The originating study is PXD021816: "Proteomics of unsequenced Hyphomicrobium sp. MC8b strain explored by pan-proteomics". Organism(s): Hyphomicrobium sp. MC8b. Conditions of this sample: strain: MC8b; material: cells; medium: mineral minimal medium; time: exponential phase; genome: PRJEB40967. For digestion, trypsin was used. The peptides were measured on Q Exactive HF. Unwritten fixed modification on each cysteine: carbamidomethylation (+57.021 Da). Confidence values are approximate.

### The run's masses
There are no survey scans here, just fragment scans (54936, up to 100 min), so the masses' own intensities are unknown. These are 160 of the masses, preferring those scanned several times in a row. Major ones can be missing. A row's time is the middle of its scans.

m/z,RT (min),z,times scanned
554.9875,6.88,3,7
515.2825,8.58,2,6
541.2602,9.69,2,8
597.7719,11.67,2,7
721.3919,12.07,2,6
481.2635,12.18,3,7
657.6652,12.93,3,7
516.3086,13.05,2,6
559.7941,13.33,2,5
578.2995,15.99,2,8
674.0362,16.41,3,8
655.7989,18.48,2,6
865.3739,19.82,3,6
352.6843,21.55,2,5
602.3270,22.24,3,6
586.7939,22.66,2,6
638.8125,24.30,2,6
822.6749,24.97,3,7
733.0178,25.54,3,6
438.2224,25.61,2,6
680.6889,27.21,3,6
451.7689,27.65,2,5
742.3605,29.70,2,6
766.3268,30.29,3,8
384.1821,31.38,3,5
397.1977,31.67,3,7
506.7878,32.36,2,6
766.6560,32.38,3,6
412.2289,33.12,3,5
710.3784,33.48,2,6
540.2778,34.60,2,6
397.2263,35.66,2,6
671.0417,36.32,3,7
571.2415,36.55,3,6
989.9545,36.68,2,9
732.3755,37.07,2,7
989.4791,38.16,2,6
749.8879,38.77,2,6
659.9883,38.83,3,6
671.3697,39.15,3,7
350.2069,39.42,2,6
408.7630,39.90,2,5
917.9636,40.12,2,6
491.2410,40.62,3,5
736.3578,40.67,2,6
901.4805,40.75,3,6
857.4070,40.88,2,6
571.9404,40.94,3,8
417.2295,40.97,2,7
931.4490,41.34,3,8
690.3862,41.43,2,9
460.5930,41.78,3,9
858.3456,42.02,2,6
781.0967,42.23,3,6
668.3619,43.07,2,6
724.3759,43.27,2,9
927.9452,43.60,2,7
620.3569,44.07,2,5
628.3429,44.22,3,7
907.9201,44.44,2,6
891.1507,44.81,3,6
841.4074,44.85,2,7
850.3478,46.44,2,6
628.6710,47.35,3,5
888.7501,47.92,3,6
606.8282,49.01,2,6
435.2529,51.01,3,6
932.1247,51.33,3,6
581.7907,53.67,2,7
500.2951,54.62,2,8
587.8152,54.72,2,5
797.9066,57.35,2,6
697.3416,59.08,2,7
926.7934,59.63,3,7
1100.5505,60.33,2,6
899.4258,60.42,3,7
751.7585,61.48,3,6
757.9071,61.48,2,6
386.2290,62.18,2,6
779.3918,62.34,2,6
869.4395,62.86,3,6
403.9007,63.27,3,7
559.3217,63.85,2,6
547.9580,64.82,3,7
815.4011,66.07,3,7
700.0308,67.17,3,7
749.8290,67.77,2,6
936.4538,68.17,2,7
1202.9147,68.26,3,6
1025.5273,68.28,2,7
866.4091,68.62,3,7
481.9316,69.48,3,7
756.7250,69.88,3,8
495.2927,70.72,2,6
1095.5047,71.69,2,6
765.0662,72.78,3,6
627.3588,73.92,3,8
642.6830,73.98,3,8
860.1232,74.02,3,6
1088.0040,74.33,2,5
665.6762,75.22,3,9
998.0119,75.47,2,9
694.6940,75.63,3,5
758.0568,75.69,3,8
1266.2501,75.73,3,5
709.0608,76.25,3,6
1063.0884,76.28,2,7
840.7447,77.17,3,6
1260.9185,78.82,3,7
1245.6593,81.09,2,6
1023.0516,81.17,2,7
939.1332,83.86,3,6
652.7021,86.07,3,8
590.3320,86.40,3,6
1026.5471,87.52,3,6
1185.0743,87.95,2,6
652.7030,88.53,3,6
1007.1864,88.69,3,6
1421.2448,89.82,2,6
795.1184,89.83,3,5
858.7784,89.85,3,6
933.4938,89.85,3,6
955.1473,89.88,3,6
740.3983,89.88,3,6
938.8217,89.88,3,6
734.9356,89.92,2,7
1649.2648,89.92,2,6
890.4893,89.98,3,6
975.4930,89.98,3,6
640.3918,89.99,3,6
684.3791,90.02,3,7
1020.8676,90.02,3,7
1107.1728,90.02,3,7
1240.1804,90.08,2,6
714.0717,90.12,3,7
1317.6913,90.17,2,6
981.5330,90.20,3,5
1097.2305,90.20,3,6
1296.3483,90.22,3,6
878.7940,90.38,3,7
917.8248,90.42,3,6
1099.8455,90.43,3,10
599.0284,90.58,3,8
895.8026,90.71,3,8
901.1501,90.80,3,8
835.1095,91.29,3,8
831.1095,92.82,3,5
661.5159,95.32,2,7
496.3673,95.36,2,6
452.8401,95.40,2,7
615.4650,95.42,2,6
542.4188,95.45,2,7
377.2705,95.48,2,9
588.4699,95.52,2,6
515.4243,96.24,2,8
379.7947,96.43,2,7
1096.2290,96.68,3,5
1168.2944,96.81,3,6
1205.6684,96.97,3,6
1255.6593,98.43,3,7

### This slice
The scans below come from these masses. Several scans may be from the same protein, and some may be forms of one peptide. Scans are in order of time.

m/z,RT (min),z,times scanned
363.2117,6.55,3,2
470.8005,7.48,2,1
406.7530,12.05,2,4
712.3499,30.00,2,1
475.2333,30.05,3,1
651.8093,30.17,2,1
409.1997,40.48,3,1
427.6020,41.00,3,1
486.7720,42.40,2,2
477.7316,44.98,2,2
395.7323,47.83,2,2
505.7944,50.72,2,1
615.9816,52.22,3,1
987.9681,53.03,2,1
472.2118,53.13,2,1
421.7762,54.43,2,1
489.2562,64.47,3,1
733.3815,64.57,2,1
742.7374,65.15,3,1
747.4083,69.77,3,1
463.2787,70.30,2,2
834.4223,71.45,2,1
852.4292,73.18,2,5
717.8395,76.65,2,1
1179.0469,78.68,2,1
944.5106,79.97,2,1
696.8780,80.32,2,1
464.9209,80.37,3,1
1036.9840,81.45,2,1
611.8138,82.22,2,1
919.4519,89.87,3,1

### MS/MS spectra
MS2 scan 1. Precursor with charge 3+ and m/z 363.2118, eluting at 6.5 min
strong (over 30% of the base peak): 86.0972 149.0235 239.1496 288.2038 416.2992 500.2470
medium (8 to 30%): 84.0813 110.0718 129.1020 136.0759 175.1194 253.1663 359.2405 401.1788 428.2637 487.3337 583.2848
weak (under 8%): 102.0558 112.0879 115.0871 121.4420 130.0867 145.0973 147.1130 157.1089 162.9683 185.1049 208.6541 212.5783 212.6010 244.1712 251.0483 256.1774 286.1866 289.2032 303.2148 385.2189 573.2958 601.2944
Annotated peaks:
mz,ion
147.11,y1 +K
303.21,y2 +R
416.30,y3 +L
208.65,y3(2+)
487.33,y4 +A
244.17,y4(2+)
256.18,b2 +VR
385.22,b3 +E
500.25,b4 +D
601.29,b5 +T
129.10,y1-18
130.09,y1-17
286.19,y2-17
239.15,b2-17
583.28,b5-18
573.30,a5
401.18,int(RED)
84.08,imm. K-17
86.10,imm. L/I
102.06,imm. E
112.09,imm. R-17
Best match: VREDTALRK, probability 99%

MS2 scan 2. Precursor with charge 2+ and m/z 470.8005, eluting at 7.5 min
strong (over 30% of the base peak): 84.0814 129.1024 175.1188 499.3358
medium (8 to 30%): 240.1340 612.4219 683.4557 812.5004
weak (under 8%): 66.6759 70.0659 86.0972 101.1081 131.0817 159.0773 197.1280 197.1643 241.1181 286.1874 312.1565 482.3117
Annotated peaks:
mz,ion
175.12,y1 +R
499.34,y4 +PVK
612.42,y5 +L
683.46,y6 +A
812.50,y7 +E
286.19,y2-17
482.31,y4-17
240.13,b2-18
241.12,b2-17
312.16,b3-17
101.11,a1
197.13,int(PV)
70.07,imm. P
84.08,imm. K-17
86.10,imm. L/I
Best match: KEALPVKR, probability 65%; alternatively KEAIPVKR, probability 30%
These differ only by I and L, which have the same mass.

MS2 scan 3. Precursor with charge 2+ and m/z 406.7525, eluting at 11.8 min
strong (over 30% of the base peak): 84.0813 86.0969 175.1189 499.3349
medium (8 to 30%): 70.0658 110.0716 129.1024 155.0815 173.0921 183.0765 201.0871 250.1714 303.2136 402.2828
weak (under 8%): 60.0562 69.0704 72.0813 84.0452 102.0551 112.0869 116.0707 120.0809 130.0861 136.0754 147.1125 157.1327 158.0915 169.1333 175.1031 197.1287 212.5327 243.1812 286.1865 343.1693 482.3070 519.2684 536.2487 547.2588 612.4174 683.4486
Annotated peaks:
mz,ion
175.12,y1 +R
303.21,y2 +K
402.28,y3 +V
499.33,y4 +P
250.17,y4(2+)
612.42,y5 +L
201.09,b2 +EA
158.09,y1-17
286.19,y2-17
482.31,y4-17
183.08,b2-18
102.06,a1
173.09,a2
169.13,int(PV-28)
197.13,int(PV)
70.07,imm. P
72.08,imm. V
84.05,imm. E-18
84.08,imm. K-17
86.10,imm. L/I
112.09,imm. R-17
Best match: EALPVKR, probability 65%; alternatively EAIPVKR, probability 30%
These differ only by I and L, which have the same mass.

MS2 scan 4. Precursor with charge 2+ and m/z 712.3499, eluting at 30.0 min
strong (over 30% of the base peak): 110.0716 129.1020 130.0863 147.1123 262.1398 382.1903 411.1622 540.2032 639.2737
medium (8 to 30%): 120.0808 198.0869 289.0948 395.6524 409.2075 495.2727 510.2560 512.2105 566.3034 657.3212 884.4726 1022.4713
Annotated peaks:
mz,ion
147.11,y1 +K
262.14,y2 +D
409.21,y3 +F
510.26,y4 +T
657.32,y5 +F
411.16,b4
540.20,b5 +E
639.27,b6 +V
129.10,y1-18
130.09,y1-17
512.21,a5
110.07,imm. H
120.08,imm. F
Best match: TGDHEVKFTFDK, probability 99%

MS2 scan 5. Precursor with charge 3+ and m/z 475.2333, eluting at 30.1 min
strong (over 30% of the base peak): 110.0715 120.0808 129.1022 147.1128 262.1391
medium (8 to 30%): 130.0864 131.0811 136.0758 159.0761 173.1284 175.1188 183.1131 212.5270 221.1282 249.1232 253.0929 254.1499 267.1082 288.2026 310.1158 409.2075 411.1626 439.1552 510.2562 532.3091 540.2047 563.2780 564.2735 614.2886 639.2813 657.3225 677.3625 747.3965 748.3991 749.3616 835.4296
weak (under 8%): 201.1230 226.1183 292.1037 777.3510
Same neutral mass as scan 4, at another charge and at about the same time. Recurring here: scan 4's b4, b5, y1, y2, y3, y4 and y5.
Annotated peaks:
mz,ion
147.11,y1 +K
262.14,y2 +D
409.21,y3 +F
510.26,y4 +T
657.32,y5 +F
159.08,b2 +TG
411.16,b4 +DH
540.20,b5 +E
129.10,y1-18
130.09,y1-17
749.36,b7-18
131.08,a2
221.13,int(FT-28)
249.12,int(FT)
253.09,int(DH)
267.11,int(HE)
310.12,int(GDH)
439.16,int(GDHE)
110.07,imm. H
120.08,imm. F
Best match: TGDHEVKFTFDK, probability 99%

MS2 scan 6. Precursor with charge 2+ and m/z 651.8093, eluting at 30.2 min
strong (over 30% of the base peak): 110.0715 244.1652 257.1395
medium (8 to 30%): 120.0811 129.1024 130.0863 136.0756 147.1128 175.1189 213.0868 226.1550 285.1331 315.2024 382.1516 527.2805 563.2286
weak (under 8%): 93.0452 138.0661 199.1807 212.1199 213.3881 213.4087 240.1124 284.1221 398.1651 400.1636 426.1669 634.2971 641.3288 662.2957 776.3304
Annotated peaks:
mz,ion
147.11,y1 +K
244.17,y2 +P
315.20,y3 +A
527.28,y5 +PD
641.33,y6 +N
563.23,b4
662.30,b5 +V
776.33,b6 +N
129.10,y1-18
130.09,y1-17
226.16,y2-18
634.30,a5
284.12,int(PDA)
398.17,int(NPDA)
120.08,imm. F
Best match: NFDWVNPDAPK, probability 99%

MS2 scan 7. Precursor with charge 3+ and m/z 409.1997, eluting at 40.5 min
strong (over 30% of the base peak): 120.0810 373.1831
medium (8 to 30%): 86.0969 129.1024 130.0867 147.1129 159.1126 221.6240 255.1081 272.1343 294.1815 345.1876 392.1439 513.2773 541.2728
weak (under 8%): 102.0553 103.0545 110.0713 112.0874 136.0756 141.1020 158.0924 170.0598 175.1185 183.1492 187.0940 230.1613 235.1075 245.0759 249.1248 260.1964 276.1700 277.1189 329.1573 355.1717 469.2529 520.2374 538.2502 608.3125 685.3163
Annotated peaks:
mz,ion
147.11,y1 +K
294.18,y2 +F
538.25,y4 +ED
685.32,y5 +F
272.13,b2 +DR
373.18,b3 +T
187.09,b3(2+)
541.27,b5 +PA
129.10,y1-18
130.09,y1-17
276.17,y2-18
520.24,y4-18
255.11,b2-17
355.17,b3-18
345.19,a3
513.28,a5
245.08,int(ED)
249.12,int(FE-28)
277.12,int(FE)
392.14,int(FED)
102.06,imm. E
112.09,imm. R-17
120.08,imm. F
Best match: DRTPAFEDFK, probability 99%

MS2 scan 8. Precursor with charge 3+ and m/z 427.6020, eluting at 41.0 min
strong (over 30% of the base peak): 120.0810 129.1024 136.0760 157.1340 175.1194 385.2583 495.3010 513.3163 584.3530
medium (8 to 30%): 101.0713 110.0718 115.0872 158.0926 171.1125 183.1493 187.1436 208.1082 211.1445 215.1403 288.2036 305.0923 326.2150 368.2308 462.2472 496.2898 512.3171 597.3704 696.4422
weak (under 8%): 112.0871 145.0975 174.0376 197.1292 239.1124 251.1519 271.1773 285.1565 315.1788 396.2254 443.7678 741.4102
Annotated peaks: none
Best match: not identified

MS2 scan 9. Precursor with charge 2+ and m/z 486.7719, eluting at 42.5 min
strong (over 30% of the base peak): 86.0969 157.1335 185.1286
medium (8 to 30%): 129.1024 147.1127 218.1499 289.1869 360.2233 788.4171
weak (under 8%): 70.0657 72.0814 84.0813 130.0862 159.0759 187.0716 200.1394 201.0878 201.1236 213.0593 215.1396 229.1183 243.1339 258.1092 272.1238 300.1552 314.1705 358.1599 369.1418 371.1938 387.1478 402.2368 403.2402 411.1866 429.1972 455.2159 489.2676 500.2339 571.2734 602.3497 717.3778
Annotated peaks:
mz,ion
147.11,y1 +K
218.15,y2 +A
289.19,y3 +A
360.22,y4 +A
201.09,b2 +EA
300.16,b3 +V
429.20,b4 +E
500.23,b5 +A
129.10,y1-18
130.09,y1-17
200.14,y2-18
201.12,y2-17
411.19,b4-18
157.13,int(AI-28)
185.13,int(AI)
229.12,int(VE)
314.17,int(EAI)
371.19,int(AVEA)
72.08,imm. V
84.08,imm. K-17
86.10,imm. L/I
Best match: EAVEAIAAAK, probability 99%

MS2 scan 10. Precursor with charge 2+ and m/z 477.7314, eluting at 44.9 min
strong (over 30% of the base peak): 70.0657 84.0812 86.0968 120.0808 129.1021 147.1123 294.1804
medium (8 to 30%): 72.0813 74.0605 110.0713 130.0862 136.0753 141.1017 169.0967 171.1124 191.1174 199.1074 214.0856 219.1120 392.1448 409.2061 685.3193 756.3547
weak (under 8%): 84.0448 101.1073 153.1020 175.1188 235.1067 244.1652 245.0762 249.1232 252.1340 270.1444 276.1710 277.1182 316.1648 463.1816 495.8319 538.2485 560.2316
Compared with scan 7, the neutral mass is about 271.13 Da lighter. The peaks in common include scan 7's y1, y2, y4 and y5. Shifted by that mass: that scan's b5 to 270.14 (b3 here).
Annotated peaks:
mz,ion
147.11,y1 +K
294.18,y2 +F
409.21,y3 +D
538.25,y4 +E
685.32,y5 +F
756.35,y6 +A
199.11,b2 +TP
270.14,b3 +A
129.10,y1-18
130.09,y1-17
276.17,y2-18
252.13,b3-18
74.06,a1
171.11,a2
141.10,int(PA-28)
169.10,int(PA)
191.12,int(AF-28)
219.11,int(AF)
245.08,int(ED)
249.12,int(FE-28)
277.12,int(FE)
316.16,int(PAF)
392.14,int(FED)
463.18,int(AFED)
560.23,int(PAFED)
70.07,imm. P
84.04,imm. E-18
84.08,imm. K-17
101.11,imm. K
120.08,imm. F
Best match: TPAFEDFK, probability 99%

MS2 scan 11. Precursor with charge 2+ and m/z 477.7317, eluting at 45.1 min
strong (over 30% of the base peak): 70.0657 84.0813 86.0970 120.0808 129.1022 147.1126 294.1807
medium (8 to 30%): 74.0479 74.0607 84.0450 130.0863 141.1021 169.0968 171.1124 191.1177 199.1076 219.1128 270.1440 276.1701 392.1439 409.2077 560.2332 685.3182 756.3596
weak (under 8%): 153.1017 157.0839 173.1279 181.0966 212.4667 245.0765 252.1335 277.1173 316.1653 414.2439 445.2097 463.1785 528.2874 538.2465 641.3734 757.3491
Same precursor as scan 10 and at about the same time. The peaks in common include that scan's b2, b3, y1, y2, y3, y4, y5 and y6.
Annotated peaks:
mz,ion
147.11,y1 +K
294.18,y2 +F
409.21,y3 +D
538.25,y4 +E
685.32,y5 +F
756.36,y6 +A
199.11,b2 +TP
270.14,b3 +A
129.10,y1-18
130.09,y1-17
276.17,y2-18
181.10,b2-18
252.13,b3-18
74.06,a1
171.11,a2
141.10,int(PA-28)
169.10,int(PA)
191.12,int(AF-28)
219.11,int(AF)
245.08,int(ED)
277.12,int(FE)
316.17,int(PAF)
392.14,int(FED)
445.21,int(PAFE)
463.18,int(AFED)
560.23,int(PAFED)
70.07,imm. P
84.05,imm. E-18
84.08,imm. K-17
120.08,imm. F
Best match: TPAFEDFK, probability 99%

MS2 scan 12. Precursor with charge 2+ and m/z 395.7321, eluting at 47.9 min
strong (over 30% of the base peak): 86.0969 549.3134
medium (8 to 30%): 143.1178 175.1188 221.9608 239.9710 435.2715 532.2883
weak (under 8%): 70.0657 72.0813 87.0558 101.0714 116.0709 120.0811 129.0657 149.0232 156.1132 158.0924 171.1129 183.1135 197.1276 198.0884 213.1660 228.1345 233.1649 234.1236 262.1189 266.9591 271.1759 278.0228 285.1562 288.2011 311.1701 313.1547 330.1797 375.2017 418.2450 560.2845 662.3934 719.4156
Annotated peaks:
mz,ion
175.12,y1 +R
288.20,y2 +I
435.27,y3 +F
549.31,y4 +N
662.39,y5 +L
719.42,y6 +G
129.07,b2 +AG
158.09,y1-17
271.18,y2-17
418.25,y3-17
532.29,y4-17
101.07,a2
143.12,int(GL-28)
171.11,int(GL)
228.13,int(LN)
234.12,int(NF-28)
262.12,int(NF)
285.16,int(GLN)
375.20,int(LNF)
86.10,imm. L/I
87.06,imm. N
120.08,imm. F
Best match: AGLNFIR, probability 99%

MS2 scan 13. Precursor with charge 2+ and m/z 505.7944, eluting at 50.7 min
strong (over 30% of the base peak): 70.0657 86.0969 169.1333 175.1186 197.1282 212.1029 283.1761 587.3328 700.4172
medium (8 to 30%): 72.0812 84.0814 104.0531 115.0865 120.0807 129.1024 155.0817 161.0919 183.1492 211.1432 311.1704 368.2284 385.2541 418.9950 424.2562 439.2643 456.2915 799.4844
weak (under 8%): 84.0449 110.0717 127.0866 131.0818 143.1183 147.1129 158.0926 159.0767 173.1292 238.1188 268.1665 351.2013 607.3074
Annotated peaks:
mz,ion
175.12,y1 +R
385.25,y3 +PI
456.29,y4 +A
587.33,y5 +M
700.42,y6 +I
799.48,y7 +V
212.10,b3 +GGP
311.17,b4 +V
424.26,b5 +I
158.09,y1-17
368.23,y3-17
439.26,y4-17
283.18,a4
127.09,int(GP-28)
155.08,int(GP)
169.13,int(PV-28)
183.15,int(PI-28)
197.13,int(PV)
211.14,int(PI)
70.07,imm. P
72.08,imm. V
86.10,imm. L/I
104.05,imm. M
Best match: GGPVIMAPIR, probability 99%

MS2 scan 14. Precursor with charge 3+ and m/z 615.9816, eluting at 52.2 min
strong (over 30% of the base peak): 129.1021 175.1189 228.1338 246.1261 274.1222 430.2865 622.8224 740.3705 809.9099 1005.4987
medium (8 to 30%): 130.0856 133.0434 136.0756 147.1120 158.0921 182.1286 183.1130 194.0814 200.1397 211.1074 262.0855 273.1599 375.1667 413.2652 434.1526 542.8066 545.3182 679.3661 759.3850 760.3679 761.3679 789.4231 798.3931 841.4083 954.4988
Annotated peaks:
mz,ion
175.12,y1 +R
430.29,y3 +RV
545.32,y4 +D
273.16,y4(2+)
542.81,y9(2+)
622.82,y10(2+) +C
679.37,y11(2+) +I
759.39,y12(2+) +C
809.91,y13(2+) +T
228.13,b2 +VQ
158.09,y1-17
413.27,y3-17
740.37,y6-17
841.41,y7-17
954.50,y8-17
211.11,b2-17
200.14,a2
246.13,int(CI-28)
262.09,int(TC)
274.12,int(CI)
375.17,int(TCI)
434.15,int(CIC)
133.04,imm. C(cam)
Best match: VQTCICLITPDDRVR, probability 99%

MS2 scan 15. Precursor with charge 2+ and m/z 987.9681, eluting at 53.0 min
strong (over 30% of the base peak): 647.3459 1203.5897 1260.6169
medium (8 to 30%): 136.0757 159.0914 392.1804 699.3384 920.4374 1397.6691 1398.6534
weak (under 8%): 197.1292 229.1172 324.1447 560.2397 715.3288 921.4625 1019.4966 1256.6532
Annotated peaks:
mz,ion
647.35,y7
920.44,y10 +GTD
1019.50,y11 +V
1203.59,y13 +PS
1260.62,y14 +G
1397.67,y15 +H
699.34,y15(2+)
229.12,b2 +EV
392.18,b3 +Y
324.14,int(WH)
136.08,imm. Y
159.09,imm. W
Best match: EVYWHGPSVGTDLGASGSR, probability 90%

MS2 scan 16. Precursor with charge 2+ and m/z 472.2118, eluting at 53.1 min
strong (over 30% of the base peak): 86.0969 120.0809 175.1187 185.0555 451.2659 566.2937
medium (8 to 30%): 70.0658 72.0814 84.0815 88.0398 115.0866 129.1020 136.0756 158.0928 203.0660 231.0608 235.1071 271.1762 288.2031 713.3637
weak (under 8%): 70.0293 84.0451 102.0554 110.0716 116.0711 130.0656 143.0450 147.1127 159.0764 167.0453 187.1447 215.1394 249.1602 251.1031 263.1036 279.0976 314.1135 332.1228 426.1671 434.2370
Annotated peaks:
mz,ion
175.12,y1 +R
288.20,y2 +I
451.27,y3 +Y
566.29,y4 +D
713.36,y5 +F
231.06,b2 +DD
158.09,y1-17
271.18,y2-17
434.24,y3-17
88.04,a1
203.07,a2
235.11,int(DF-28)
251.10,int(DY-28)
263.10,int(DF)
279.10,int(DY)
426.17,int(FDY)
86.10,imm. L/I
120.08,imm. F
136.08,imm. Y
Best match: DDFDYIR, probability 99%

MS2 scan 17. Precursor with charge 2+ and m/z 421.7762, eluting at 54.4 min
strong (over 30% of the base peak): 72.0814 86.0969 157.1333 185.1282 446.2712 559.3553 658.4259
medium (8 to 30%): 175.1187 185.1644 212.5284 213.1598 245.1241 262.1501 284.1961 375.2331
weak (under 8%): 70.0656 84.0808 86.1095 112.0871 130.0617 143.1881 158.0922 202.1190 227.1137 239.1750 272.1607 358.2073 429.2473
Annotated peaks:
mz,ion
175.12,y1 +R
262.15,y2 +S
375.23,y3 +L
446.27,y4 +A
559.36,y5 +L
658.43,y6 +V
185.13,b2 +AL
284.20,b3 +V
158.09,y1-17
245.12,y2-17
358.21,y3-17
429.25,y4-17
157.13,a2
185.16,int(LV-28)
213.16,int(LV)
272.16,int(ALS)
72.08,imm. V
86.10,imm. L/I
112.09,imm. R-17
Best match: ALVLALSR, probability 99%

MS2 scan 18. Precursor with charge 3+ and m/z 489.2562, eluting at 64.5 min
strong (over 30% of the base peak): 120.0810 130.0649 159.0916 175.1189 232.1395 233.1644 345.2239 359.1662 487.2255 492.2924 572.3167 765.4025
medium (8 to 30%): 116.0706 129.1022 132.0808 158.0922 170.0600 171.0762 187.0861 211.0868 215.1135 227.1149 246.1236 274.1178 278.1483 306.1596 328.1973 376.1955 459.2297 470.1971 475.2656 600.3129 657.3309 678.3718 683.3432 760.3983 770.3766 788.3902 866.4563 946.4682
Annotated peaks:
mz,ion
175.12,y1 +R
232.14,y2 +G
345.22,y3 +I
492.29,y4 +F
678.37,y5 +W
765.40,y6 +S
866.46,y7 +T
359.17,b3 +SRD
487.23,b4 +Q
600.31,b5 +I
788.39,b7 +TS
158.09,y1-17
215.11,y2-17
328.20,y3-17
475.27,y4-17
227.11,b2-17
470.20,b4-17
683.34,b6-18
770.38,b7-18
459.23,a4
572.32,a5
760.40,a7
246.12,int(SW-28)
274.12,int(SW)
120.08,imm. F
159.09,imm. W
Best match: SRDQITSWFIGR, probability 99%

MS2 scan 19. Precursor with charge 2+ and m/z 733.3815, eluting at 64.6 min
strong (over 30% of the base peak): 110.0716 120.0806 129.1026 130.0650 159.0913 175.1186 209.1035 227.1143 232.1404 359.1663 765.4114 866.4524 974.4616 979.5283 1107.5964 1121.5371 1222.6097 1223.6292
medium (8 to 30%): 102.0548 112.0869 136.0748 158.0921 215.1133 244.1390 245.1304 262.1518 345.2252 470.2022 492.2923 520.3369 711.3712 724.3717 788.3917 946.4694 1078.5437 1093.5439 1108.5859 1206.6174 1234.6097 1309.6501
The same neutral mass as scan 18, at another charge and at about the same time. Shared peaks include that scan's b3, b7, y1, y2, y3, y4, y6 and y7.
Annotated peaks:
mz,ion
175.12,y1 +R
232.14,y2 +G
345.23,y3 +I
492.29,y4 +F
765.41,y6 +SW
866.45,y7 +T
979.53,y8 +I
1107.60,y9 +Q
1222.61,y10 +D
244.14,b2 +SR
359.17,b3 +D
788.39,b7
974.46,b8 +W
1121.54,b9 +F
1234.61,b10 +I
158.09,y1-17
215.11,y2-17
227.11,b2-17
470.20,b4-17
946.47,a8
1093.54,a9
1206.62,a10
724.37,parent-18(2+)
112.09,imm. R-17
120.08,imm. F
159.09,imm. W
Best match: SRDQITSWFIGR, probability 99%

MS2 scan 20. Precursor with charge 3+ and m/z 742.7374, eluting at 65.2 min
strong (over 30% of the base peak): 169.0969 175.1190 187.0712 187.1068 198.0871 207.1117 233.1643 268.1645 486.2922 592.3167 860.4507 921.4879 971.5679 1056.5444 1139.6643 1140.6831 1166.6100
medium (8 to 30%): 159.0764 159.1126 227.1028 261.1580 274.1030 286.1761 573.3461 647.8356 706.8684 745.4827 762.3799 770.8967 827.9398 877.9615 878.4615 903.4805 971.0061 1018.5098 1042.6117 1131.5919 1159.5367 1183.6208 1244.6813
Annotated peaks:
mz,ion
175.12,y1 +R
573.35,y4 +ELR
1183.62,y10
592.32,y10(2+)
706.87,y12(2+) +TQ
770.90,y13(2+) +Q
877.96,y15(2+) +TL
921.49,y16(2+) +S
971.01,y17(2+) +V
187.11,b2 +VS
286.18,b3 +V
1166.61,y10-17
647.84,y11-17(2+)
762.38,y13-17(2+)
169.10,b2-18
268.16,b3-18
159.11,a2
878.46,y15(2+)+i
Best match: VSVVSTLQTQPPMVADELRR, probability 90%

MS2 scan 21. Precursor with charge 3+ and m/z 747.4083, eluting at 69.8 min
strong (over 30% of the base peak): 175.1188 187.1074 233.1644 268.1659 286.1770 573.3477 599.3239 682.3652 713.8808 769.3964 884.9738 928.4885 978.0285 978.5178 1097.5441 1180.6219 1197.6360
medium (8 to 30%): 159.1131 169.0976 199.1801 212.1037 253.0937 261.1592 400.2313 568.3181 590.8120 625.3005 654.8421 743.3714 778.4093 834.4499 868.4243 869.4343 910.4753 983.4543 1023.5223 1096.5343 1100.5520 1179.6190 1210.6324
Annotated peaks: none
Best match: unknown

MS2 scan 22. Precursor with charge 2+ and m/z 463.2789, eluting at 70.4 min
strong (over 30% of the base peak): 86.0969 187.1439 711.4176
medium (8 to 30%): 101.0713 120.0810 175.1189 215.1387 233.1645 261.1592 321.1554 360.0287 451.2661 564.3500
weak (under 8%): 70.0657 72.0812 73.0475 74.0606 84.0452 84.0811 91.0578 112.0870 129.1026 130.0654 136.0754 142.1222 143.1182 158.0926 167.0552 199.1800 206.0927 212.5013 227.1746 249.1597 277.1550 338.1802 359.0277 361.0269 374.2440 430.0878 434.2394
Annotated peaks:
mz,ion
175.12,y1 +R
338.18,y2 +Y
451.27,y3 +I
564.35,y4 +L
711.42,y5 +F
215.14,b2 +TL
158.09,y1-17
321.16,y2-17
434.24,y3-17
74.06,a1
187.14,a2
199.18,int(LI-28)
227.17,int(LI)
233.16,int(LF-28)
249.16,int(IY-28)
261.16,int(LF)
277.16,int(IY)
374.24,int(LFL)
86.10,imm. L/I
112.09,imm. R-17
120.08,imm. F
136.08,imm. Y
Best match: TLFLIYR, probability 99%

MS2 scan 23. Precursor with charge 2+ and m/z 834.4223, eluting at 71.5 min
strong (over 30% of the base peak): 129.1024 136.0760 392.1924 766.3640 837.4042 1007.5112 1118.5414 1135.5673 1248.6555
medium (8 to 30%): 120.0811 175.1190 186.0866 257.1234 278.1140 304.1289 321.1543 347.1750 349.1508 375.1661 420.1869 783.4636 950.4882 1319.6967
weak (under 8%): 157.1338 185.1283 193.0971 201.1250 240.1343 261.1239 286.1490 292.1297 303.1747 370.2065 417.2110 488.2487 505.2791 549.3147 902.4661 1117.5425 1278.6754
Annotated peaks:
mz,ion
175.12,y1 +R
303.17,y2 +Q
549.31,y4 +FV
766.36,y6 +GC
837.40,y7 +A
950.49,y8 +L
1007.51,y9 +G
1135.57,y10 +Q
1248.66,y11 +I
1319.70,y12 +A
186.09,b3 +AGG
349.15,b4 +Y
420.19,b5 +A
902.47,b10
286.15,y2-17
1118.54,y10-17
321.15,a4
392.19,a5
157.13,int(AI-28)
185.13,int(AI)
278.11,int(GGY)
292.13,int(GYA)
370.21,int(AIQG)
120.08,imm. F
136.08,imm. Y
Best match: AGGYAIQGLAGCFVQR, probability 99%

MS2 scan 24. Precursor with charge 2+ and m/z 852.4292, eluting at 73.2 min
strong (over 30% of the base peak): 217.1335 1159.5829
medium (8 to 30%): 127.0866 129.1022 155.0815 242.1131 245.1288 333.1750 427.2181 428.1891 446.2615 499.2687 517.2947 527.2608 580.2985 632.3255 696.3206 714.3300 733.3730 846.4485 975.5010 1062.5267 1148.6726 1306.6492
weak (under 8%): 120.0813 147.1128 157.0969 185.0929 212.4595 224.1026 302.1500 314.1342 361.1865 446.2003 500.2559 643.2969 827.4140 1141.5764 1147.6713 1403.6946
Annotated peaks:
mz,ion
147.11,y1 +K
333.18,y3 +GE
1062.53,y10
1159.58,y11 +P
580.30,y11(2+)
1306.65,y12 +F
1403.69,y13 +P
157.10,b2 +VG
1141.58,y11-18
527.26,b6-18
129.10,a2
127.09,int(GP-28)
155.08,int(GP)
217.13,int(PF-28)
224.10,int(SGP-18)
242.11,int(SGP)
245.13,int(PF)
302.15,int(GPF)
120.08,imm. F
Best match: VGSGPFPTELTDAVGEK, probability 90%

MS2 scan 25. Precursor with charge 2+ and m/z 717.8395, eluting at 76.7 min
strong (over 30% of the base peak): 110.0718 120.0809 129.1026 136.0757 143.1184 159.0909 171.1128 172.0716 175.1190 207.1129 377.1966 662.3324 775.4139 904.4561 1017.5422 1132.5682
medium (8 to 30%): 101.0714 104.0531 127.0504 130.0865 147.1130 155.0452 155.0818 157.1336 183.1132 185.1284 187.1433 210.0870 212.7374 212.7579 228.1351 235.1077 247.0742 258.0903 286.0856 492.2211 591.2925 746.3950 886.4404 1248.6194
Annotated peaks:
mz,ion
175.12,y1 +R
377.20,y3 +AM
492.22,y4 +D
591.29,y5 +V
662.33,y6 +A
775.41,y7 +L
904.46,y8 +E
1017.54,y9 +I
1132.57,y10 +D
172.07,b2 +GN
886.44,y8-18
155.05,b2-17
286.09,b3-17
143.12,int(AV-28)
157.13,int(LA-28)
171.11,int(AV)
185.13,int(LA)
247.07,int(MD)
104.05,imm. M
Best match: GNMDIELAVDAMR, probability 99%

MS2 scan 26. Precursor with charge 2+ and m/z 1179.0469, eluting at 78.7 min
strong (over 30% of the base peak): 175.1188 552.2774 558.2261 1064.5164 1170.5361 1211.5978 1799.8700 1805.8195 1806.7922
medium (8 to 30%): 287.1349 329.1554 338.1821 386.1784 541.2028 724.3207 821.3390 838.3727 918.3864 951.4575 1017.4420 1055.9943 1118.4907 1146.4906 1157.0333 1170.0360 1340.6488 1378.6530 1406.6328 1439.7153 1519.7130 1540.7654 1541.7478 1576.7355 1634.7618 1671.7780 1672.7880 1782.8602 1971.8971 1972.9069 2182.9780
Annotated peaks: none
Best match: no confident match

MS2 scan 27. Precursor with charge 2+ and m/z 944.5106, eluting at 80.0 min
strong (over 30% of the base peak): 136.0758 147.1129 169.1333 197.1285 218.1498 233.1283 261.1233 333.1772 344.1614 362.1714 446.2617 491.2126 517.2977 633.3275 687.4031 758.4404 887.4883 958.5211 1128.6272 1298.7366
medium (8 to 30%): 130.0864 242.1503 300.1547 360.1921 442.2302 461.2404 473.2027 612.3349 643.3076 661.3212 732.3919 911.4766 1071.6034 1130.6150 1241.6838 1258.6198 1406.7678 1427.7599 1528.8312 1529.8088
Annotated peaks: none
Best match: no peptide assigned

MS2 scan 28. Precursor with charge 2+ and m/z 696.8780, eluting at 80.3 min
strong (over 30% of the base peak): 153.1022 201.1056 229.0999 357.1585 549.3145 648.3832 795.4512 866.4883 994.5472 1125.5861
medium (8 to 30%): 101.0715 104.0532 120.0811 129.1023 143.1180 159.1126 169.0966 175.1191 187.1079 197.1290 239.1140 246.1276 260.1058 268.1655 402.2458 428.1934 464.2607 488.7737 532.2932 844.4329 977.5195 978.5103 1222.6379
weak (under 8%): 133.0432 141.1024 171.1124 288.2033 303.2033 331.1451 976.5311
Annotated peaks:
mz,ion
175.12,y1 +R
288.20,y2 +L
402.25,y3 +N
549.31,y4 +F
648.38,y5 +V
795.45,y6 +F
866.49,y7 +A
994.55,y8 +Q
1125.59,y9 +M
1222.64,y10 +P
171.11,b2 +VA
268.17,b3 +P
844.43,b8
532.29,y4-17
977.52,y8-17
153.10,b2-18
143.12,a2
141.10,int(AP-28)
169.10,int(AP)
201.11,int(PM-28)
229.10,int(PM)
260.11,int(MQ)
331.15,int(MQA)
357.16,int(PMQ)
428.19,int(APMQ)
101.07,imm. Q
104.05,imm. M
120.08,imm. F
Best match: VAPMQAFVFNLR, probability 99%

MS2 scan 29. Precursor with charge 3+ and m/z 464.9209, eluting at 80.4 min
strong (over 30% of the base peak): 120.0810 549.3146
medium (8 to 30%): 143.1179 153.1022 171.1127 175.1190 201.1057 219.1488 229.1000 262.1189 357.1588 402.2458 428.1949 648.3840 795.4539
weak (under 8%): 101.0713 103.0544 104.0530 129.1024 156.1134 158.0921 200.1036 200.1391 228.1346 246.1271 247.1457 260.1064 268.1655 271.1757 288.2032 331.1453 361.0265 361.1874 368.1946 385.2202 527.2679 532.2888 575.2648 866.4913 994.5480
The same neutral mass as scan 28, at another charge and at about the same time. The peaks in common include scan 28's y1, y2, y3, y4, y5, y6, y7 and y8.
Annotated peaks:
mz,ion
175.12,y1 +R
288.20,y2 +L
402.25,y3 +N
549.31,y4 +F
648.38,y5 +V
795.45,y6 +F
866.49,y7 +A
994.55,y8 +Q
171.11,b2 +VA
268.17,b3 +P
527.27,b5 +MQ
158.09,y1-17
271.18,y2-17
385.22,y3-17
532.29,y4-17
153.10,b2-18
143.12,a2
200.10,int(QA)
200.14,int(NL-28)
201.11,int(PM-28)
219.15,int(FV-28)
228.13,int(NL)
229.10,int(PM)
247.15,int(FV)
260.11,int(MQ)
262.12,int(FN)
331.15,int(MQA)
357.16,int(PMQ)
361.19,int(VFN)
428.19,int(APMQ)
575.26,int(PMQAF)
101.07,imm. Q
104.05,imm. M
120.08,imm. F
Best match: VAPMQAFVFNLR, probability 99%

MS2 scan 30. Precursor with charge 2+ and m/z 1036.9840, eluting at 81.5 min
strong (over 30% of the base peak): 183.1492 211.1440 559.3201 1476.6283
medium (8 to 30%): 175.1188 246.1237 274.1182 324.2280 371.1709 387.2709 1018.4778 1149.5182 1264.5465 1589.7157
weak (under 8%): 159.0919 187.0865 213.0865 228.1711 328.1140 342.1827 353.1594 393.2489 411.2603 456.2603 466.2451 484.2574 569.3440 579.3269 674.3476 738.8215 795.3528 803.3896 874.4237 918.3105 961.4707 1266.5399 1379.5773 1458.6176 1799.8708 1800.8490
Annotated peaks:
mz,ion
175.12,y1 +R
387.27,y3 +LV
559.32,y5 +GD
674.35,y6 +D
961.47,y9 +EAS
1018.48,y10 +G
1149.52,y11 +M
1264.55,y12 +D
1379.58,y13 +D
1476.63,y14 +P
738.82,y14(2+)
1589.72,y15 +L
795.35,y15(2+)
1799.87,y17 +PI
274.12,b2 +SW
371.17,b3 +P
484.26,b4 +I
1458.62,y14-18
353.16,b3-18
466.25,b4-18
579.33,b5-18
246.12,a2
456.26,a4
183.15,int(PI-28)
211.14,int(PI)
213.09,int(PD)
324.23,int(PIL)
328.11,int(PDD)
159.09,imm. W
Best match: SWPILPDDMGEASDGDLVR, probability 99%

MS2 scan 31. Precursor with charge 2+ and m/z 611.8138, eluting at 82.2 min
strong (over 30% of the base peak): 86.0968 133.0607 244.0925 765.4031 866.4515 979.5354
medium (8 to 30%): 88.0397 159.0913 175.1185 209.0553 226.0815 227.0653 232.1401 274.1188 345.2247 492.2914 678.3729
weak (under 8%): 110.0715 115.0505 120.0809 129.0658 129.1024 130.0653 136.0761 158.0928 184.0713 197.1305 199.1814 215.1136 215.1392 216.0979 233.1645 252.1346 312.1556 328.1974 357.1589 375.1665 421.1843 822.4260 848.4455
Relative to scan 18, the neutral mass is about 243.13 Da lighter. Shared peaks include scan 18's y1, y2, y3, y4, y5, y6 and y7. Moved by the same mass: that scan's b4 to 244.09 (b2 here).
Annotated peaks:
mz,ion
175.12,y1 +R
232.14,y2 +G
345.22,y3 +I
492.29,y4 +F
678.37,y5 +W
765.40,y6 +S
866.45,y7 +T
979.54,y8 +I
244.09,b2 +DQ
158.09,y1-17
215.11,y2-17
328.20,y3-17
848.45,y7-18
226.08,b2-18
227.07,b2-17
88.04,a1
216.10,a2
215.14,int(IT)
274.12,int(SW)
375.17,int(TSW)
421.18,int(SWF)
86.10,imm. L/I
120.08,imm. F
159.09,imm. W
Best match: DQITSWFIGR, probability 99%

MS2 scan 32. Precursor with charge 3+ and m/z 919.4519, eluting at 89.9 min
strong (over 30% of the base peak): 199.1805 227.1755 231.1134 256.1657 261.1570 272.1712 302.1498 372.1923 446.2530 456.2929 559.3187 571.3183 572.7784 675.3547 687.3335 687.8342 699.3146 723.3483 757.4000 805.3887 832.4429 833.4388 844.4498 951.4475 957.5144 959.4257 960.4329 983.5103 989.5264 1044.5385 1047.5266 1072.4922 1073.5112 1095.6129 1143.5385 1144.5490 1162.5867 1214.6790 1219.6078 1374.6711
Annotated peaks: none
Best match: no reliable match

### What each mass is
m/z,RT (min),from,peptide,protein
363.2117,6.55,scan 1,VREDTALRK,Sigma 54 interacting domain-containing protein (N0B208)
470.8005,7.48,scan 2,KEALPVKR (I or L uncertain),Microcin C transport system substrate-binding protein (A0A1I7MVP6)
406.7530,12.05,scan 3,EALPVKR (I or L uncertain),Microcin C transport system substrate-binding protein (A0A1I7MVP6)
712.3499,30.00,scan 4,TGDHEVKFTFDK,Microcin C transport system substrate-binding protein (A0A1I7MVP6)
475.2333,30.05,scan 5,TGDHEVKFTFDK,Microcin C transport system substrate-binding protein (A0A1I7MVP6)
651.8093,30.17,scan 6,NFDWVNPDAPK,Microcin C transport system substrate-binding protein (A0A1I7MVP6)
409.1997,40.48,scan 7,DRTPAFEDFK,Microcin C transport system substrate-binding protein (A0A1I7MVP6)
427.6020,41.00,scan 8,unassigned,-
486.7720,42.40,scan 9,EAVEAIAAAK,-
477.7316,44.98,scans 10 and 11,TPAFEDFK,Microcin C transport system substrate-binding protein (A0A1I7MVP6)
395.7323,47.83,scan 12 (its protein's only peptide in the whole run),AGLNFIR,trpA (rests on one peptide)
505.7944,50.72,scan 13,GGPVIMAPIR,DUF1134 domain-containing protein (N0B638)
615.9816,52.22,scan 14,VQTCICLITPDDRVR,dTTP/UTP pyrophosphatase (A0A1I7MVQ1)
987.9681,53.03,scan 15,EVYWHGPSVGTDLGASGSR,DUF1134 domain-containing protein (N0B638)
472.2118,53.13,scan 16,DDFDYIR,-
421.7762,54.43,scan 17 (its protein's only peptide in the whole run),ALVLALSR,Phospholipid transport system substrate-binding protein (A0A1I7NWJ2) (rests on one peptide)
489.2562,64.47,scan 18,SRDQITSWFIGR,Sigma 54 interacting domain-containing protein (N0B208)
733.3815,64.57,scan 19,SRDQITSWFIGR,Sigma 54 interacting domain-containing protein (N0B208)
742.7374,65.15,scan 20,VSVVSTLQTQPPMVADELRR,"Uncharacterized conserved protein, LabA/DUF88 family (A0A1I7N211)"
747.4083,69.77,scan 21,unassigned,-
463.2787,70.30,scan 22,TLFLIYR,DUF1134 domain-containing protein (N0B638)
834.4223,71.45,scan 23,AGGYAIQGLAGCFVQR,dTTP/UTP pyrophosphatase (A0A1I7MVQ1)
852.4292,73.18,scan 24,VGSGPFPTELTDAVGEK,-
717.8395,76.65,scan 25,GNMDIELAVDAMR,"Uncharacterized conserved protein, LabA/DUF88 family (A0A1I7N211)"
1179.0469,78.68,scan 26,unassigned,-
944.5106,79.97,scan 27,unassigned,-
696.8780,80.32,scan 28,VAPMQAFVFNLR,Microcin C transport system substrate-binding protein (A0A1I7MVP6)
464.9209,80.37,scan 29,VAPMQAFVFNLR,Microcin C transport system substrate-binding protein (A0A1I7MVP6)
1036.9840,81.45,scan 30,SWPILPDDMGEASDGDLVR,-
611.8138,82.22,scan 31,DQITSWFIGR,Sigma 54 interacting domain-containing protein (N0B208)
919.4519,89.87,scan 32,unassigned,-

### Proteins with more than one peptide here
- Scans 1, 18, 19 and 31: 3 peptides of Sigma 54 interacting domain-containing protein (HYPDE_22778, N0B208, Hyphomicrobium denitrificans). These scans cover residues 1027-1047 of its 1121 residues.
- Scans 2, 3, 4, 5, 6, 7, 10, 11, 28 and 29: 7 peptides of Microcin C transport system substrate-binding protein (SAMN04488557_0467, A0A1I7MVP6, Hyphomicrobium facile). These scans cover residues 48-58, 169-180, 270-279 and 310-329 of its 643 residues.
- Scans 13, 15 and 22: 3 peptides of DUF1134 domain-containing protein (HYPDE_34003, N0B638, Hyphomicrobium denitrificans). These scans cover residues 296-321 and 352-361 of its 386 residues.
- Scans 14 and 23: 2 peptides of dTTP/UTP pyrophosphatase (SAMN04488557_0495, A0A1I7MVQ1, Hyphomicrobium facile). These scans cover residues 144-158 and 189-204 of its 244 residues.
- Scans 20 and 25: 2 peptides of Uncharacterized conserved protein, LabA/DUF88 family (SAMN04488557_1043, A0A1I7N211, Hyphomicrobium facile). These scans cover residues 95-107 and 138-157 of its 213 residues.